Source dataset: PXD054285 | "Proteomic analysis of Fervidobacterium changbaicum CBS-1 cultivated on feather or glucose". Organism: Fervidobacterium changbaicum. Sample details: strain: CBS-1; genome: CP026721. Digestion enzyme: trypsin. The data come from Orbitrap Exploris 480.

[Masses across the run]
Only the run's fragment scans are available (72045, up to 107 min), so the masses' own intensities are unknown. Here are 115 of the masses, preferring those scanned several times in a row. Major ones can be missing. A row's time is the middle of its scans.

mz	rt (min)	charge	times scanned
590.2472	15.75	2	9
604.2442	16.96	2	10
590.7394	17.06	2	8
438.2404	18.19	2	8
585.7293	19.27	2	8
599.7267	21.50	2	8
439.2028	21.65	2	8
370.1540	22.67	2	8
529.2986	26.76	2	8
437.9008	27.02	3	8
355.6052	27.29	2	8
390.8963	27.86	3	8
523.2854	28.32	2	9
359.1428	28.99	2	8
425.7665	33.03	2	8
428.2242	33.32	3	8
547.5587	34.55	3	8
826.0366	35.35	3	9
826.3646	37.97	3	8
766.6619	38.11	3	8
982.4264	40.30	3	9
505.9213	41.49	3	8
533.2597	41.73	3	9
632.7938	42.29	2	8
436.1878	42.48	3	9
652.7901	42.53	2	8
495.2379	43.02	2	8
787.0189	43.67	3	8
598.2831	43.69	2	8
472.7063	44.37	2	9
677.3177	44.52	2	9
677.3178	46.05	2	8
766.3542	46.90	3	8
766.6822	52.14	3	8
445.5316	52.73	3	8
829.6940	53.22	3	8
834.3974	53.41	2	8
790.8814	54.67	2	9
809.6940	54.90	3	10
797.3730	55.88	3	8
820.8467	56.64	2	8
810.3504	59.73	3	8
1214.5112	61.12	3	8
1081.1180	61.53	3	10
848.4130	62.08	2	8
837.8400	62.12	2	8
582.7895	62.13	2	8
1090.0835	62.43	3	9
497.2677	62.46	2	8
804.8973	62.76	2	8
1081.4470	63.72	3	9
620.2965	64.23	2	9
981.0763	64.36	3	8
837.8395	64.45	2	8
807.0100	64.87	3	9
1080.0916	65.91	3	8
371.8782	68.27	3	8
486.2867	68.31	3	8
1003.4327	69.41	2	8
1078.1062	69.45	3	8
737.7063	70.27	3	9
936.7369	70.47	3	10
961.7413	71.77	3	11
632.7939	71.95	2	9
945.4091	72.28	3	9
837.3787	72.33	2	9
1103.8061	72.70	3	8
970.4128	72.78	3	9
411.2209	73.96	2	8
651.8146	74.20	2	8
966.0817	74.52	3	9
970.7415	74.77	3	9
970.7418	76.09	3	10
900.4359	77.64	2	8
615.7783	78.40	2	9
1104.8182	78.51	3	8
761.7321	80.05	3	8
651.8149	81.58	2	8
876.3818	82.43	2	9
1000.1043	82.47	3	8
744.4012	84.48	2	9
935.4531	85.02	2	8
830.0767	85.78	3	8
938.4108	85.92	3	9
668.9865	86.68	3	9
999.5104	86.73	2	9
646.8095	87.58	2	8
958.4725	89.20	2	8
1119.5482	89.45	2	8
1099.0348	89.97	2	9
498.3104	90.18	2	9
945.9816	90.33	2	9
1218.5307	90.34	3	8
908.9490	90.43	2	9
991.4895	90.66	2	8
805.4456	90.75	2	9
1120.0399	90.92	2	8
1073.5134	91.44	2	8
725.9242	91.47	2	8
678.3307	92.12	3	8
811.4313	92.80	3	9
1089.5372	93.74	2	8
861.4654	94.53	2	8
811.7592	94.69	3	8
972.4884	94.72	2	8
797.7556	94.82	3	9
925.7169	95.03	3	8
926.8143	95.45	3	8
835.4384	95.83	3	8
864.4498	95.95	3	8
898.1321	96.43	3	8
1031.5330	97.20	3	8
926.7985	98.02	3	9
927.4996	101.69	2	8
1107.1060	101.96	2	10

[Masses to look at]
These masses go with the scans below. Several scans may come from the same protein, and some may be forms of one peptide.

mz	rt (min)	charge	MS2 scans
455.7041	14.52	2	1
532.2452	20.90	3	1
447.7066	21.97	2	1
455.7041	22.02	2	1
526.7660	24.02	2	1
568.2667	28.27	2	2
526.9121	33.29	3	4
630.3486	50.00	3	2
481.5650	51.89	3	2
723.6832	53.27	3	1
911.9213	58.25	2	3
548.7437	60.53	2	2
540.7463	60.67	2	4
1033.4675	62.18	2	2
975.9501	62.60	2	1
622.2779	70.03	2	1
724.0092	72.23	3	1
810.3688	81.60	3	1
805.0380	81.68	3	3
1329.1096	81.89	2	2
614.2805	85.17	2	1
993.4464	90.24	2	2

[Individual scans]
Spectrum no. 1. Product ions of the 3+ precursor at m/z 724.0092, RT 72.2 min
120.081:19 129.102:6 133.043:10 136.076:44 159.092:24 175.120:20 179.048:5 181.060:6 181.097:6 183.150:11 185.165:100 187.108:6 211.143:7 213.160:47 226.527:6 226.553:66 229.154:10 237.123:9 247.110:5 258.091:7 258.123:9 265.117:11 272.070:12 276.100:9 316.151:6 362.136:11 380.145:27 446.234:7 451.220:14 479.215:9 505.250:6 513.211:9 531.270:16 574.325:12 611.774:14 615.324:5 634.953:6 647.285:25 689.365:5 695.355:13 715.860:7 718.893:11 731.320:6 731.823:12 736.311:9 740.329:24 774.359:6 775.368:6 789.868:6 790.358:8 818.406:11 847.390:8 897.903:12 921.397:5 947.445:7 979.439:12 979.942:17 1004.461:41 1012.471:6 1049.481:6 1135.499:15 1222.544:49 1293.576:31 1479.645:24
Plausible peptides:
1. VIYTDVWASMGEEDKAAER (confidence 99%)
Fragment assignments:
Y immonium	136.076
W immonium	159.092
y1	175.120
a2	185.165
b2	213.160
int YT-CO	237.123
int YT-H2O	247.110
int SMG-H2O	258.091
int WA	258.123
int YT	265.117
int SMG	276.100
int TDV	316.151
int YTD-H2O	362.136
int YTD	380.145
y4	446.234
int YTDV	479.215
y5	574.325
y11++	611.774
y12++	647.285
y6	689.365
y13-H2O++	731.320
y13-NH3++	731.823
y13++	740.329
y14++	789.868
y7	818.406
y15++	847.390
y16++	897.903
y8	947.445
y17++	979.439
y17++ isotope	979.942
y9	1004.461
y10	1135.499
y11	1222.544
y12	1293.576
y13	1479.645

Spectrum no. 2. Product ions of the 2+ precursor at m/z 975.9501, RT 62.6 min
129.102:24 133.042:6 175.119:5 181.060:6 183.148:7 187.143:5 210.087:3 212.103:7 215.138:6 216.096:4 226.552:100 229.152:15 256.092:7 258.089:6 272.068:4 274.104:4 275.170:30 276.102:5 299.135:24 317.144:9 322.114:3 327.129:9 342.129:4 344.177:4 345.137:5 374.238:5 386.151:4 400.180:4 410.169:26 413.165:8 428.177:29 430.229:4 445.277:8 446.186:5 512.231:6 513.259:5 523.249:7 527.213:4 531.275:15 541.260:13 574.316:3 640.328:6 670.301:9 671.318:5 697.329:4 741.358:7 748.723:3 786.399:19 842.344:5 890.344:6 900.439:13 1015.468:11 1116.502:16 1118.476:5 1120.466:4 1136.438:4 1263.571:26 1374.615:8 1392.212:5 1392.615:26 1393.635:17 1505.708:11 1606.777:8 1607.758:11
Plausible peptides:
1. ESGATIEFTDNPDEAVKGA (confidence 99%)
Fragment assignments:
int SGA	216.096
b3-H2O	256.092
b3	274.104
y3	275.170
a4	317.144
b4-H2O	327.129
int PDE	342.129
int TIE	344.177
b4	345.137
y4	374.238
int PDEA	413.165
b5-H2O	428.177
y5	445.277
b5	446.186
int PDEAV	512.231
b6-H2O	541.260
y6	574.316
int PDEAVK	640.328
b7-H2O	670.301
y8	786.399
y9	900.439
y10	1015.468
y11	1116.502
y12	1263.571
y13-H2O	1374.615
y13	1392.615
y14	1505.708
y15	1606.777

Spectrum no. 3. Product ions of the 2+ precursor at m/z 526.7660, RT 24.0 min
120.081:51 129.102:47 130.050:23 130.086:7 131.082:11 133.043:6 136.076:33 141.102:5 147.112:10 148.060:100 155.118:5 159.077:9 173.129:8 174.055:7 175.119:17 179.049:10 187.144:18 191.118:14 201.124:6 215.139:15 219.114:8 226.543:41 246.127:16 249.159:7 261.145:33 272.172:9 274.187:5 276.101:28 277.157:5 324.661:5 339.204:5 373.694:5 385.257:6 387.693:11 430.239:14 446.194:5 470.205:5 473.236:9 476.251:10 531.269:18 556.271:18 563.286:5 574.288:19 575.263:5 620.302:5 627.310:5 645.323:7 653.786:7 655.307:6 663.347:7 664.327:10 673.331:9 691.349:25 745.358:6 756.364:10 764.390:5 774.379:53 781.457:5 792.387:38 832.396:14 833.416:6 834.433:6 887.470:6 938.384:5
Plausible peptides:
1. FAKESGATIE (confidence 99%)
Fragment assignments:
F immonium	120.081
y1-H2O	130.050
y1	148.060
int TI-CO	187.144
a2	191.118
int TI	215.139
b2	219.114
y2	261.145
b8-H2O++	387.693
b4	476.251
b5	563.286
b6	620.302
a7	663.347
b7-H2O	673.331
b7	691.349
b8-H2O	774.379
b8	792.387
y8	834.433
b9-H2O	887.470

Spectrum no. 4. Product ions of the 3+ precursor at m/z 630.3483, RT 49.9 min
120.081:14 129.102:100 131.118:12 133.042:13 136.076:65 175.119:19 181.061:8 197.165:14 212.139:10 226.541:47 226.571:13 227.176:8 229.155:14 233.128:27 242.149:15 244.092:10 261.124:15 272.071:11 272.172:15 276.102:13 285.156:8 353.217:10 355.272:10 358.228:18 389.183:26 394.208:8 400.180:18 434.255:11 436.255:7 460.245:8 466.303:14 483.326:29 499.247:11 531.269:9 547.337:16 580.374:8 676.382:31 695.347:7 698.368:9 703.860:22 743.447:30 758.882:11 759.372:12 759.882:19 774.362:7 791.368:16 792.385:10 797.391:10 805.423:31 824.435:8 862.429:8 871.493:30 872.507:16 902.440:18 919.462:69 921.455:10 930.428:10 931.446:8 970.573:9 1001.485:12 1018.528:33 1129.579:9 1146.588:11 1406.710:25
Plausible peptides:
1. KLLQPYQVNEELMRK (confidence 99%)
Fragment assignments:
y1-H2O	129.102
Y immonium	136.076
int LL	227.176
int PY-CO	233.128
int LQ	242.149
int NE	244.092
int PY	261.124
b3	355.272
int QPY	389.183
y6-H2O++	394.208
y3	434.255
b7++	436.255
y7++	460.245
b4-NH3	466.303
b4	483.326
y4	547.337
b5	580.374
y5	676.382
y11-NH3++	695.347
y11++	703.860
b6	743.447
y12-H2O++	758.882
y12-NH3++	759.372
y6	805.423
y13++	824.435
b7	871.493
y7-NH3	902.440
y7	919.462
b8	970.573
y8	1018.528
y9-NH3	1129.579
y9	1146.588
y11	1406.710

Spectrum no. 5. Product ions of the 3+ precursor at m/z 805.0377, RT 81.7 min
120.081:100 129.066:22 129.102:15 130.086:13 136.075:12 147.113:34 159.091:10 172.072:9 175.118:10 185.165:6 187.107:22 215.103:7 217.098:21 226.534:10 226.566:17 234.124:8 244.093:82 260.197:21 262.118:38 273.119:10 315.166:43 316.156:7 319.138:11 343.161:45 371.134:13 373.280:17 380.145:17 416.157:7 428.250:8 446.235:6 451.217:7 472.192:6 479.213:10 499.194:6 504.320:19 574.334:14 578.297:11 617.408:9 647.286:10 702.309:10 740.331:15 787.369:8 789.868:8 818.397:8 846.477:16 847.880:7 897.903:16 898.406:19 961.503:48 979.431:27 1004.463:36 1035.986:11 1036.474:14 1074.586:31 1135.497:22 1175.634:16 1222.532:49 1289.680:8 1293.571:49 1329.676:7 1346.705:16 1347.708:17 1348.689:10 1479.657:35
Compared with scan 1, the neutral mass is about 243.09 Da heavier. The peaks in common include scan 1's y11, y12, y12++, y13, y13++, y14++, y16++ and y17++.
Plausible peptides:
1. GADVIYTDVWASMGEEDKAAER (confidence 99%)
Fragment assignments:
b2	129.066
Y immonium	136.075
W immonium	159.091
y1	175.118
b3	244.093
a4	315.166
b4	343.161
int YTD	380.145
y4	446.235
int YTDV	479.213
y5	574.334
y12++	647.286
y13++	740.331
y14++	789.868
y7	818.397
y16++	897.903
y16++ isotope	898.406
y17++	979.431
y9	1004.463
y18++	1035.986
y10	1135.497
y11	1222.532
y12	1293.571
y13	1479.657

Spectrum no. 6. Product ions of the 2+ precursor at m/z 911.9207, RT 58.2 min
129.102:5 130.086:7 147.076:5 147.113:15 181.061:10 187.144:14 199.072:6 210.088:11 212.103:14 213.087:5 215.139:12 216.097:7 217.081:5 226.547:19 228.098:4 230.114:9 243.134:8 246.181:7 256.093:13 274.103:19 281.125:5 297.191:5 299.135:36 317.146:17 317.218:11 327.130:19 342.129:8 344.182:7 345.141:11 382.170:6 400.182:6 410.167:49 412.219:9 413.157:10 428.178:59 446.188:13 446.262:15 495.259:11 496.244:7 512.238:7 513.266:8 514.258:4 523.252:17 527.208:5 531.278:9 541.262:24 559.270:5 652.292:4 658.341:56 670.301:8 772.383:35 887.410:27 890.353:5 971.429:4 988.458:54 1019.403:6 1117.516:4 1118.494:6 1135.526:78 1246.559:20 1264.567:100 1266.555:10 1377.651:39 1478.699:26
Relative to scan 2, the neutral mass is about 128.06 Da lighter. The peaks in common include scan 2's b3, b4 and b5. Shifted by that mass: that scan's y3 to 147.113 (y1 here), y4 to 246.181 (y2 here), y5 to 317.218 (y3 here), y6 to 446.262 (y4 here), y8 to 658.341 (y6 here).
Plausible peptides:
1. ESGATIEFTDNPDEAVK (confidence 99%)
Fragment assignments:
y1-H2O	129.102
y1-NH3	130.086
y1	147.113
int TI-CO	187.144
b2-H2O	199.072
int NP	212.103
int PD	213.087
int TI	215.139
int SGA	216.097
b2	217.081
int GAT	230.114
int IE	243.134
y2	246.181
b3-H2O	256.093
b3	274.103
a4	317.146
y3	317.218
b4-H2O	327.130
int PDE	342.129
int TIE	344.182
b4	345.141
b5-H2O	428.178
b5	446.188
y4	446.262
int PDEAV	512.238
a6	531.278
b6-H2O	541.262
b6	559.270
y6	658.341
b7-H2O	670.301
y7	772.383
y8	887.410
y9-NH3	971.429
y9	988.458
y10-H2O	1117.516
y10-NH3	1118.494
y10	1135.526
y11-H2O	1246.559
y11	1264.567
y12	1377.651
y13	1478.699

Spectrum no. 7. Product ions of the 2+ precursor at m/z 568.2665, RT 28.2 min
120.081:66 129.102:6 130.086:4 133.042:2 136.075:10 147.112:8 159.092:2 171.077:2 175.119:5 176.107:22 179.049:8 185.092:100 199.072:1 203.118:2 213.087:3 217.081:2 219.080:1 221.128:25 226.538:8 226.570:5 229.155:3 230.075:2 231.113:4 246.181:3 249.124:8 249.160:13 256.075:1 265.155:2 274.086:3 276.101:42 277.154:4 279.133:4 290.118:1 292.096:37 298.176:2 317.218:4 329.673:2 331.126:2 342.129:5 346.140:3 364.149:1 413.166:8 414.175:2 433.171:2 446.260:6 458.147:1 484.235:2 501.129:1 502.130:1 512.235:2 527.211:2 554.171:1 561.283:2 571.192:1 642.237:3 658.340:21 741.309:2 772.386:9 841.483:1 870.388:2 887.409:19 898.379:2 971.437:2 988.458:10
Compared with scan 6, this peptide measures about 687.31 Da lighter. Shared peaks include scan 6's y1, y2, y3, y4, y6, y7, y8 and y9.
Plausible peptides:
1. FTDNPDEAVK (confidence 99%)
Fragment assignments:
F immonium	120.081
y1-H2O	129.102
y1-NH3	130.086
y1	147.112
a2	221.128
y2-NH3	229.155
b2-H2O	231.113
y2	246.181
b2	249.124
y3	317.218
y6++	329.673
int TDN	331.126
int PDE	342.129
b3-H2O	346.140
b3	364.149
int PDEA	413.166
y4	446.260
int PDEAV	512.235
y5	561.283
y6	658.340
y7	772.386
y8-NH3	870.388
y8	887.409
y9-NH3	971.437
y9	988.458

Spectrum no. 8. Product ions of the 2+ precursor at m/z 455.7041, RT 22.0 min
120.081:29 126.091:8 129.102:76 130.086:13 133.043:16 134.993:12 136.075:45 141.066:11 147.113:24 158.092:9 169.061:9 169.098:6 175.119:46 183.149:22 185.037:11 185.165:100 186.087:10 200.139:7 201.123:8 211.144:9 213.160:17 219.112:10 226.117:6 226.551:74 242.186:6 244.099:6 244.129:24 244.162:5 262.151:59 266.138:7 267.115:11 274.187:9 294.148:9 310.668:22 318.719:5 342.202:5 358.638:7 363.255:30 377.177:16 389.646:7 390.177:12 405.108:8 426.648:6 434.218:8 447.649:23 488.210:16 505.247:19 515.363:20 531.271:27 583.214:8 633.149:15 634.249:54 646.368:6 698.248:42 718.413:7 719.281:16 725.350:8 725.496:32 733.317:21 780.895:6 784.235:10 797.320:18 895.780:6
Plausible peptides:
1. LVDEC(cam)M(ox)K (confidence 85%)
Fragment assignments:
y1-H2O	129.102
y1-NH3	130.086
C(cam) immonium	133.043
y1	147.113
a2	185.165
b2	213.160
y2	294.148
y5-CH4SO	634.249
y5	698.248
y6-CH4SO	733.317
y6	797.320

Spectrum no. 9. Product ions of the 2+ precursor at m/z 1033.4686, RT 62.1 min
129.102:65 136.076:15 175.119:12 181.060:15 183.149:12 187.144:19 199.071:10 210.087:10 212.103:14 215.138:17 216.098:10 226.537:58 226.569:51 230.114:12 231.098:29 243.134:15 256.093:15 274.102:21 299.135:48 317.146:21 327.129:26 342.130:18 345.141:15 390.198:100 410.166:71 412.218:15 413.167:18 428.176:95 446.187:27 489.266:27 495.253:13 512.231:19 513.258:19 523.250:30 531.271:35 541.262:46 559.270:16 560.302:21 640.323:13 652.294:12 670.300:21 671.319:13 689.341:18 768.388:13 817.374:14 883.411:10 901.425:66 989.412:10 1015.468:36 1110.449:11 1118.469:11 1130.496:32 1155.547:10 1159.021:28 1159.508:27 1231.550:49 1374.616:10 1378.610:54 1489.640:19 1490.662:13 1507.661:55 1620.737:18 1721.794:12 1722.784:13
Against scan 2, this peptide measures about 115.04 Da heavier. Recurring here: that scan's b3, b4 and b5. Moved by the same mass: that scan's y3 to 390.198 (y4 here), y4 to 489.266 (y5 here), y5 to 560.302 (y6 here), y6 to 689.341 (y7 here), y8 to 901.425 (y9 here).
Plausible peptides:
1. ESGATIEFTDNPDEAVKGAD (confidence 99%)
Fragment assignments:
int TI-CO	187.144
b2-H2O	199.071
int NP	212.103
int TI	215.138
int SGA	216.098
int GAT	230.114
int IE	243.134
b3-H2O	256.093
b3	274.102
a4	317.146
b4-H2O	327.129
int PDE	342.130
b4	345.141
y4	390.198
int PDEA	413.167
b5-H2O	428.176
b5	446.187
y5	489.266
int PDEAV	512.231
b6-H2O	541.262
b6	559.270
y6	560.302
b7-H2O	670.300
y7	689.341
b8-H2O	817.374
y9-H2O	883.411
y9	901.425
y10	1015.468
y11	1130.496
y12	1231.550
y13	1378.610
y14-H2O	1489.640
y14	1507.661
y15	1620.737
y16	1721.794
y16 isotope	1722.784

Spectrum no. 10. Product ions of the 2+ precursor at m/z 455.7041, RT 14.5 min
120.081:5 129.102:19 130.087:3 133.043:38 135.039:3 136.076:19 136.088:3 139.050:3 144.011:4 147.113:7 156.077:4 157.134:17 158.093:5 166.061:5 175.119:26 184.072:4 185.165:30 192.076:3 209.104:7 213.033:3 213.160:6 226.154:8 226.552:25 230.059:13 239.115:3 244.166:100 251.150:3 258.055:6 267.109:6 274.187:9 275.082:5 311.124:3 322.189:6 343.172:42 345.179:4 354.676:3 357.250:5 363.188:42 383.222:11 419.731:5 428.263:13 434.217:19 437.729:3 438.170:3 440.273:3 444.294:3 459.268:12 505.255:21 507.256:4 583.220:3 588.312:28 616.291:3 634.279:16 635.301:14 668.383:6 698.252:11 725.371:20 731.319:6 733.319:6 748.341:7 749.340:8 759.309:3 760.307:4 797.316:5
The same precursor as scan 8, but 8 min earlier. The peaks in common include scan 8's b2, y1, y5 and y6.
Plausible peptides:
1. LVDEC(cam)M(ox)K (confidence 70%)
Fragment assignments:
y1-H2O	129.102
y1-NH3	130.087
C(cam) immonium	133.043
y1	147.113
a2	185.165
b2	213.160
y4	583.220
y5	698.252
y6-CH4SO	733.319
y6	797.316

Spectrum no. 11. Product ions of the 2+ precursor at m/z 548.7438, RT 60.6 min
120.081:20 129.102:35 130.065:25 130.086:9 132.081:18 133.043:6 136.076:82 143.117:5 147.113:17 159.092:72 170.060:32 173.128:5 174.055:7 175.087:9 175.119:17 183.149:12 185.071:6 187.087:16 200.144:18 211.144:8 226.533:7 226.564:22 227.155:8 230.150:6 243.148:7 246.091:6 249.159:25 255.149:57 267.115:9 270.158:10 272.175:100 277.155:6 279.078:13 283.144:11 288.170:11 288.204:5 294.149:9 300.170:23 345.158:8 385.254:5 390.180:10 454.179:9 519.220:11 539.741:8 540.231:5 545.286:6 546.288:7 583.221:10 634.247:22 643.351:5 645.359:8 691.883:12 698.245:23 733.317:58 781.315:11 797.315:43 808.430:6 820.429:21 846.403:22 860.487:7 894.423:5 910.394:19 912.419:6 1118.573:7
Relative to scan 8, the neutral mass is about 186.08 Da heavier. Shared peaks include that scan's y1, y2, y5 and y6.
Plausible peptides:
1. WLVDEC(cam)M(ox)K (confidence 99%)
Fragment assignments:
y1-H2O	129.102
y1-NH3	130.086
C(cam) immonium	133.043
y1	147.113
W immonium	159.092
y2-CH4SO	230.150
a2	272.175
y2	294.149
b2	300.170
y3-CH4SO	390.180
y3	454.179
y4-CH4SO	519.220
parent-H2O++	539.741
parent-NH3++	540.231
y4	583.221
y5-CH4SO	634.247
y5	698.245
y6-CH4SO	733.317
y6	797.315
y7-CH4SO	846.403
y7	910.394

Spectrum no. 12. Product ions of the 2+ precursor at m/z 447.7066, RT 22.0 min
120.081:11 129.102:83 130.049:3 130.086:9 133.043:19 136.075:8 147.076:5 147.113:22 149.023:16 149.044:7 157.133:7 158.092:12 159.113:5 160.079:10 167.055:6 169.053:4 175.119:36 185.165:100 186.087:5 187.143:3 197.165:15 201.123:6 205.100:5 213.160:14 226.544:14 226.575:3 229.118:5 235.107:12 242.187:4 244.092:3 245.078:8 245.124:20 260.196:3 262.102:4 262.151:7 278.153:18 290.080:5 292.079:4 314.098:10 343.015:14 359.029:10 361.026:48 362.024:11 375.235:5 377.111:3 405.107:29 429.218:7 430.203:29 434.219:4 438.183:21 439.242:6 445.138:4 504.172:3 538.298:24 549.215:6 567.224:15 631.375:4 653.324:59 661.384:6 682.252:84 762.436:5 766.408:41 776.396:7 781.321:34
Relative to scan 8, this peptide measures about 16.00 Da lighter. The peaks in common include that scan's b2 and y1. Shifted by that mass: that scan's y2 to 278.153, y5 to 682.252, y6 to 781.321.
Plausible peptides:
1. LVDEC(cam)MK (confidence 99%)
Fragment assignments:
y1-H2O	129.102
y1-NH3	130.086
C(cam) immonium	133.043
y1	147.113
a2	185.165
b2	213.160
y2	278.153
int DEC(cam)	405.107
y3	438.183
int VDEC(cam)	504.172
y4-H2O	549.215
y4	567.224
y5	682.252
y6	781.321

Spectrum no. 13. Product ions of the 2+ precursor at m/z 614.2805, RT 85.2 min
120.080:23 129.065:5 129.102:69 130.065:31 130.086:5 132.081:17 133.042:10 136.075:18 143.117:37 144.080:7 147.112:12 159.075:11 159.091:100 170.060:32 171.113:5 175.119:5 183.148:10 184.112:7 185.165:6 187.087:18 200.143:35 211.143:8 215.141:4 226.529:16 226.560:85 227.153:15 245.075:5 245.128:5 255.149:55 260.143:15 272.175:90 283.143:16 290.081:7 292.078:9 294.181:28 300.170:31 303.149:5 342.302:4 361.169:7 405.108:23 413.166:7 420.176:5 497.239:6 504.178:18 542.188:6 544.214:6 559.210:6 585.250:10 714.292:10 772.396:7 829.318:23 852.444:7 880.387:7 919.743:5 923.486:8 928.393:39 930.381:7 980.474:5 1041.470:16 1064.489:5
Against scan 11, the neutral mass is about 131.07 Da heavier. The peaks in common include scan 11's b2. Moved by the same mass: scan 11's y3 to 585.250 (y4 here), y4 to 714.292 (y5 here), y5 to 829.318 (y6 here), y6 to 928.393 (y7 here), y7 to 1041.470 (y8 here).
Plausible peptides:
1. WLVDEC(cam)MKF (confidence 99%)
Fragment assignments:
F immonium	120.080
C(cam) immonium	133.042
W immonium	159.091
a2	272.175
y2	294.181
b2	300.170
int DEC(cam)	405.108
int VDEC(cam)	504.178
y4	585.250
y5	714.292
y6	829.318
y7	928.393
y8	1041.470

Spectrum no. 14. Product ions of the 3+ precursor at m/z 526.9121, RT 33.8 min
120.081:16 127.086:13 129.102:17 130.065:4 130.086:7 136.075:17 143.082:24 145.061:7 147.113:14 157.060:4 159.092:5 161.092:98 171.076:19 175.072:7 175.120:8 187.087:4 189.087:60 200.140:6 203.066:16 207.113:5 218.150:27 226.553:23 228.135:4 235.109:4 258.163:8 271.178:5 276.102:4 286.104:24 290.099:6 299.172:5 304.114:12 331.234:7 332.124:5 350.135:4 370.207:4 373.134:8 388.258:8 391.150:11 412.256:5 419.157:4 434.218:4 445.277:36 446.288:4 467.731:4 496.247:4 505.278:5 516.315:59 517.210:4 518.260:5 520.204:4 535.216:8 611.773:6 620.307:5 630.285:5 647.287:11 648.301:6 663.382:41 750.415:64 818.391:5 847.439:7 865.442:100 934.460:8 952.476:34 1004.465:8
Relative to scan 1, this peptide measures about 591.29 Da lighter. Shared peaks include scan 1's y1, y7, y9, y11++ and y12++.
Plausible peptides:
1. VWASMGEEDKAAER (confidence 50%)
Fragment assignments:
W immonium	159.092
y1	175.120
a2	258.163
y11++	611.773
y12++	647.287
y7	818.391
y9	1004.465

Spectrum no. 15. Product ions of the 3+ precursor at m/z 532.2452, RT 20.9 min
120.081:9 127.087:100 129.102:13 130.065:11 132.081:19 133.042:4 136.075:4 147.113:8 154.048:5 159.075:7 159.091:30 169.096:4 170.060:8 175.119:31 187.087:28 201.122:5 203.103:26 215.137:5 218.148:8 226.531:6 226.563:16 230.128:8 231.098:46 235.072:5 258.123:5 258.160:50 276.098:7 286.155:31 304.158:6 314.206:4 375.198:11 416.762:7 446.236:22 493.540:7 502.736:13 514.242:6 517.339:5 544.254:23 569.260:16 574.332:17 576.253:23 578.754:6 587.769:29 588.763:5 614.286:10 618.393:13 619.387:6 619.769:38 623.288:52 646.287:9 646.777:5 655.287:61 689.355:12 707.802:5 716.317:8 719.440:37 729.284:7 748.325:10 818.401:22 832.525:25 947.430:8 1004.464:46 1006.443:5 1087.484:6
Relative to scan 1, the neutral mass is about 575.29 Da lighter. Recurring here: that scan's y1, y4, y5, y6, y7 and y9.
Plausible peptides:
1. VWASM(ox)GEEDKAAER (confidence 99%)
Fragment assignments:
int AS	159.075
W immonium	159.091
y1	175.119
int WA-CO	230.128
int SM(ox)	235.072
int WA	258.123
a2	258.160
b2	286.155
y2	304.158
y3	375.198
y4	446.236
y9++	502.736
y10-CH4SO++	544.254
y5	574.332
y10++	576.253
y11-CH4SO++	587.769
y11++	619.769
y12-CH4SO++	623.288
b12++	646.287
y12-NH3++	646.777
y12++	655.287
y6	689.355
y13++	748.325
y7	818.401
y9	1004.464

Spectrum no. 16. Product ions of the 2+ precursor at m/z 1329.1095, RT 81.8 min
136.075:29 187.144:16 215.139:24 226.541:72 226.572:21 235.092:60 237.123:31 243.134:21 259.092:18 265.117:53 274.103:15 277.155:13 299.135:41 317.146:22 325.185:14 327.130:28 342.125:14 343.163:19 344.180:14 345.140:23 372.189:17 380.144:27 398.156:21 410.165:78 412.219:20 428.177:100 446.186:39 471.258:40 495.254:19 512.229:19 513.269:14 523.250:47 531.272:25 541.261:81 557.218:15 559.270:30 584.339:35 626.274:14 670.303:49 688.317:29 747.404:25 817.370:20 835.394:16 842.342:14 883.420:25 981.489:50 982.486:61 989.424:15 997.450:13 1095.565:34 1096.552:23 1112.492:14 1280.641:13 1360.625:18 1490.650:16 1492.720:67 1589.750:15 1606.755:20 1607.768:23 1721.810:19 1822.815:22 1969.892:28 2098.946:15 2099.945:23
Relative to scan 9, this peptide measures about 591.28 Da heavier. Shared peaks include that scan's b3, b4, b5 and b6. Shifted by that mass: scan 9's y4 to 981.489 (y9 here), y7 to 1280.641 (y12 here), y9 to 1492.720 (y14 here), y10 to 1606.755 (y15 here), y11 to 1721.810 (y16 here).
Plausible peptides:
1. ESGATIEFTDNPDEAVKGADVIYTD (confidence 99%)
Fragment assignments:
Y immonium	136.075
int TI-CO	187.144
int TI	215.139
y2	235.092
int YT-CO	237.123
int IE	243.134
int YT	265.117
b3	274.103
int IY	277.155
a4	317.146
b4-H2O	327.130
int GADV	343.163
int TIE	344.180
b4	345.140
int KGAD	372.189
y3-H2O	380.144
y3	398.156
b5-H2O	428.177
b5	446.186
b6-H2O	541.261
b6	559.270
b7-H2O	670.303
b7	688.317
b8-H2O	817.370
b8	835.394
y9	981.489
y9 isotope	982.486
y12	1280.641
y14	1492.720
y15-NH3	1589.750
y15	1606.755
y15 isotope	1607.768
y16	1721.810
y17	1822.815
y18	1969.892
y19	2098.946
y19 isotope	2099.945

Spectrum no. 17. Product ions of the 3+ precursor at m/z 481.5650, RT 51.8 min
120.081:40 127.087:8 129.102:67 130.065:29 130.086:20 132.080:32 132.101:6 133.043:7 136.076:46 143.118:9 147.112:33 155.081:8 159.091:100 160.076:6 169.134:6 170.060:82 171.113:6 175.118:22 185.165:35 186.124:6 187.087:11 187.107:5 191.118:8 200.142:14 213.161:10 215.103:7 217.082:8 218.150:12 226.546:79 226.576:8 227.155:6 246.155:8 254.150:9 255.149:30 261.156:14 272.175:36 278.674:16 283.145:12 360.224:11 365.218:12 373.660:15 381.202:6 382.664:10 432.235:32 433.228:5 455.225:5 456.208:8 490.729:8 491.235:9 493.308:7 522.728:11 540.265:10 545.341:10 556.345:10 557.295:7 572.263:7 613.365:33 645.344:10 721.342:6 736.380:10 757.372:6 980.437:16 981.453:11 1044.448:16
Plausible peptides:
1. WLVDEC(cam)M(ox)KFAK (confidence 99%)
Fragment assignments:
F immonium	120.081
y1-H2O	129.102
y1-NH3	130.086
C(cam) immonium	133.043
y1	147.112
W immonium	159.091
y2	218.150
a2	272.175
y3	365.218
y7-H2O++	456.208
y8-CH4SO++	490.729
y8-CH4SO++ isotope	491.235
y4	493.308
y8++	522.728
y9-CH4SO++	540.265
y9++	572.263
y6-CH4SO	736.380
y8	1044.448

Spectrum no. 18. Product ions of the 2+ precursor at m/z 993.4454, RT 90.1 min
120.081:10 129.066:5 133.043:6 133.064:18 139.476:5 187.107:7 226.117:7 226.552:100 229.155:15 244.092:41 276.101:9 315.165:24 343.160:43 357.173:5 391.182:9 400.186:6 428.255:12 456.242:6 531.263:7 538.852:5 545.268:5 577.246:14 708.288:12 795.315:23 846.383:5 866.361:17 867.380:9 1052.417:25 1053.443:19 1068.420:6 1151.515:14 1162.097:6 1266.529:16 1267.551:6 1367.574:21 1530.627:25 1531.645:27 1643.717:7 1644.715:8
Compared with scan 5, this peptide measures about 427.22 Da lighter. Recurring here: scan 5's b2, b3 and b4. Moved by the same mass: that scan's y7 to 391.182 (y3 here), y9 to 577.246 (y5 here), y10 to 708.288 (y6 here), y11 to 795.315 (y7 here), y12 to 866.361 (y8 here).
Plausible peptides:
1. GADVIYTDVWASMGEEDK (confidence 99%)
Fragment assignments:
b2	129.066
b3	244.092
int SMG	276.101
a4	315.165
b4	343.160
y3	391.182
b5	456.242
y5	577.246
y6	708.288
y7	795.315
y8	866.361
y9	1052.417
y10	1151.515
y11	1266.529
y12	1367.574
y13	1530.627
y14	1643.717
y14 isotope	1644.715

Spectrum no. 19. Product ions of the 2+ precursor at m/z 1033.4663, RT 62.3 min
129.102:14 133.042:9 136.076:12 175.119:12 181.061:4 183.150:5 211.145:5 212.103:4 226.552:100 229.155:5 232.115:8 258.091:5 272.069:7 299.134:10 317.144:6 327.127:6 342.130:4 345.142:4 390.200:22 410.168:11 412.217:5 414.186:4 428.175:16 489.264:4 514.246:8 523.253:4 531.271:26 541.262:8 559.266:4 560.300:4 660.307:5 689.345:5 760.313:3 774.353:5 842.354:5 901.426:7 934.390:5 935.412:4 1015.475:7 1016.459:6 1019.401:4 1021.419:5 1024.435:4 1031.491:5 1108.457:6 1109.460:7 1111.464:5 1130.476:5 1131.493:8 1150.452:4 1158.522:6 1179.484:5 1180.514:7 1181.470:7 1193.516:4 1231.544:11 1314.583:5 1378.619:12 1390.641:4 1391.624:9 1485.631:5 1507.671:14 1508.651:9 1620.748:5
Same precursor as scan 9 and at about the same time. The peaks in common include scan 9's y7, y9, y10, y11, y12, y13, y14 and y15.
Plausible peptides:
1. ESGATIEFTDNPDEAVKGAD (confidence 99%)
Fragment assignments:
a4	317.144
b4-H2O	327.127
int PDE	342.130
b4	345.142
y4	390.200
b5-H2O	428.175
y5	489.264
b6-H2O	541.262
b6	559.266
y6	560.300
y7	689.345
y9	901.426
y10	1015.475
y11	1130.476
y12	1231.544
y13	1378.619
y14	1507.671
y15	1620.748

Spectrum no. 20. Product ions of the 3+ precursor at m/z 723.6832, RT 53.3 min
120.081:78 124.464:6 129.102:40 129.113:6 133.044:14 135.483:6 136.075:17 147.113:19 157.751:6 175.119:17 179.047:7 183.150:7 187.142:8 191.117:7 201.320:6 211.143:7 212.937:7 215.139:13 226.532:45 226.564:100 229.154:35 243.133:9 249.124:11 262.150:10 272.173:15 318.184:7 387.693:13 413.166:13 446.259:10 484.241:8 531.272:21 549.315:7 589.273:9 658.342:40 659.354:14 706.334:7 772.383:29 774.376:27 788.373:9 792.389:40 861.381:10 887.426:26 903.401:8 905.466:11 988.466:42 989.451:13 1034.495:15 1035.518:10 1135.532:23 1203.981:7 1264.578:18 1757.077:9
Against scan 6, the neutral mass is about 346.20 Da heavier. Shared peaks include that scan's y1, y4, y6, y7, y8, y9, y10 and y11. Moved by the same mass: scan 6's b5 to 792.389 (b8 here), b6 to 905.466 (b9 here).
Plausible peptides:
1. FAKESGATIEFTDNPDEAVK (confidence 90%)
Fragment assignments:
F immonium	120.081
y1-H2O	129.102
y1	147.113
int TI-CO	187.142
a2	191.117
int TI	215.139
y2-NH3	229.154
int IE	243.133
int FT	249.124
b8-H2O++	387.693
int PDEA	413.166
y4	446.259
y6	658.342
y7	772.383
b8-H2O	774.376
b8	792.389
y8	887.426
y17-NH3++	903.401
b9	905.466
y9	988.466
b10	1034.495
y10	1135.532
y11	1264.578

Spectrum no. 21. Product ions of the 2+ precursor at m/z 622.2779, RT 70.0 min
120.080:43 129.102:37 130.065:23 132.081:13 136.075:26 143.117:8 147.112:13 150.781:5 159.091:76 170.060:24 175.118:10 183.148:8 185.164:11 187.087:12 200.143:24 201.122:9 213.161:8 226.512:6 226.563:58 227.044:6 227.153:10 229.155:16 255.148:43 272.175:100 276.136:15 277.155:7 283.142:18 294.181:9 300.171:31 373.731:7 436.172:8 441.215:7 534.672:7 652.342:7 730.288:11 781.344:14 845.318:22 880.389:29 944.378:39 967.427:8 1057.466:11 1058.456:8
Compared with scan 13, the neutral mass is about 15.99 Da heavier. Recurring here: scan 13's b2 and y2. Moved by the same mass: scan 13's y5 to 730.288, y6 to 845.318, y7 to 944.378, y8 to 1057.466.
Plausible peptides:
1. WLVDEC(cam)M(ox)KF (confidence 99%)
Fragment assignments:
F immonium	120.080
W immonium	159.091
int LV-CO	185.164
int LV	213.161
a2	272.175
int M(ox)K	276.136
y2-NH3	277.155
y2	294.181
b2	300.171
y3	441.215
y5	730.288
y6	845.318
y7-CH4SO	880.389
y7	944.378
y8	1057.466

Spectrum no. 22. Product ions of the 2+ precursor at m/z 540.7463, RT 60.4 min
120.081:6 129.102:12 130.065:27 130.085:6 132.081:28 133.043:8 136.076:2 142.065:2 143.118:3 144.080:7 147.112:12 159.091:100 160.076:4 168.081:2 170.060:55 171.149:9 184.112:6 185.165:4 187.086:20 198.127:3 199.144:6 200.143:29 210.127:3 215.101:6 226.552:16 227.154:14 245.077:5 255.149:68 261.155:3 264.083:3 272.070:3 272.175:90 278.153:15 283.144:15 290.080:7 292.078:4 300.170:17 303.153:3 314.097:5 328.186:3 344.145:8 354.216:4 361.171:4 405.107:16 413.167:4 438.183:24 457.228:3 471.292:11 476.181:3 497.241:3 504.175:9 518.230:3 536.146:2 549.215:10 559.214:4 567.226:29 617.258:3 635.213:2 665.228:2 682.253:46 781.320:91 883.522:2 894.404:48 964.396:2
Against scan 11, the neutral mass is about 15.99 Da lighter. Shared peaks include scan 11's b2 and y1. Shifted by that mass: scan 11's y2 to 278.153, y3 to 438.183, y4 to 567.226, y5 to 682.253, y6 to 781.320.
Plausible peptides:
1. WLVDEC(cam)MK (confidence 99%)
Fragment assignments:
y1-H2O	129.102
y1-NH3	130.085
C(cam) immonium	133.043
y1	147.112
W immonium	159.091
int VD	215.101
int DE	245.077
int C(cam)M-CO	264.083
int EC(cam)-H2O	272.070
a2	272.175
y2	278.153
int EC(cam)	290.080
int C(cam)M	292.078
b2	300.170
int LVD	328.186
int VDE	344.145
int DEC(cam)	405.107
y3	438.183
int LVDE	457.228
int VDEC(cam)	504.175
int DEC(cam)M	536.146
y4-H2O	549.215
y4	567.226
y5-NH3	665.228
y5	682.253
y6	781.320
y7	894.404

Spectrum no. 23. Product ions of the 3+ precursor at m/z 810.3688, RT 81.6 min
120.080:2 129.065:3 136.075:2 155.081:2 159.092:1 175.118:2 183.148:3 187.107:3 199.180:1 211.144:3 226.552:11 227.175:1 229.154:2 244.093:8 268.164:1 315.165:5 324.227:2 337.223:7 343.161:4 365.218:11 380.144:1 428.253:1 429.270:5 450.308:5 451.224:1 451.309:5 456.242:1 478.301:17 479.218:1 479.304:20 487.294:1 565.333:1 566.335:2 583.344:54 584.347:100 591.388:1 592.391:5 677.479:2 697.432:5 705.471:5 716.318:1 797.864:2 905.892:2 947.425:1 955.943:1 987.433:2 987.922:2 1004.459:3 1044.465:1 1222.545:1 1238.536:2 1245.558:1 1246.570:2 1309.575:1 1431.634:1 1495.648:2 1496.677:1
Relative to scan 5, the neutral mass is about 15.99 Da heavier. Shared peaks include that scan's b2, b3, b4, y1 and y9. Moved by the same mass, divided by the ion's charge: that scan's y11 to 1238.536, y12 to 1309.575, y13 to 1495.648, y14++ to 797.864, y16++ to 905.892.
Plausible peptides:
1. GADVIYTDVWASM(ox)GEEDKAAER (confidence 90%)
Fragment assignments:
b2	129.065
Y immonium	136.075
W immonium	159.092
y1	175.118
b3	244.093
a4	315.165
b4	343.161
a5	428.253
b5	456.242
y14++	797.864
y16++	905.892
y8	947.425
y17++	987.433
y9	1004.459
y11	1238.536
y12	1309.575
y13	1495.648

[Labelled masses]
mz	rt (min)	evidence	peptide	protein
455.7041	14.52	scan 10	LVDEC(cam)M(ox)K (uncertain)	argF, if the peptide is right
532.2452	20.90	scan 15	VWASM(ox)GEEDKAAER	argF
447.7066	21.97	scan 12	LVDEC(cam)MK	argF
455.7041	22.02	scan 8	LVDEC(cam)M(ox)K	argF
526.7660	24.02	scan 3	FAKESGATIE	argF
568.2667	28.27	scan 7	FTDNPDEAVK	argF
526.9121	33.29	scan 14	VWASMGEEDKAAER (uncertain)	argF, if the peptide is right
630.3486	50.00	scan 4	KLLQPYQVNEELMRK	argF
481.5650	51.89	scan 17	WLVDEC(cam)M(ox)KFAK	argF
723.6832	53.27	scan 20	FAKESGATIEFTDNPDEAVK	argF
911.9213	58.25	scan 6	ESGATIEFTDNPDEAVK	argF
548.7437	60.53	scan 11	WLVDEC(cam)M(ox)K	argF
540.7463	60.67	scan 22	WLVDEC(cam)MK	argF
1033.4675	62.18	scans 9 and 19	ESGATIEFTDNPDEAVKGAD	argF
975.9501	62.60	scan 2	ESGATIEFTDNPDEAVKGA	argF
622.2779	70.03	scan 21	WLVDEC(cam)M(ox)KF	argF
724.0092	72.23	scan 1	VIYTDVWASMGEEDKAAER	argF
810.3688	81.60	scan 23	GADVIYTDVWASM(ox)GEEDKAAER	argF
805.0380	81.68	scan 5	GADVIYTDVWASMGEEDKAAER	argF
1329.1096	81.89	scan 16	ESGATIEFTDNPDEAVKGADVIYTD	argF
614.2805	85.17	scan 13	WLVDEC(cam)MKF	argF
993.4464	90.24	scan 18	GADVIYTDVWASMGEEDK	argF

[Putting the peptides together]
- Scans 1, 2, 3, 4, 5, 6, 7, 8, 9, 11, 12, 13, 15, 16, 17, 18, 19, 20, 21, 22 and 23: 16 peptides of Ornithine carbamoyltransferase (argF, A0ABX5QQI8). These scans cover residues 196-245 and 247-261 of its 313 residues. Scans 10 and 14 may belong here too.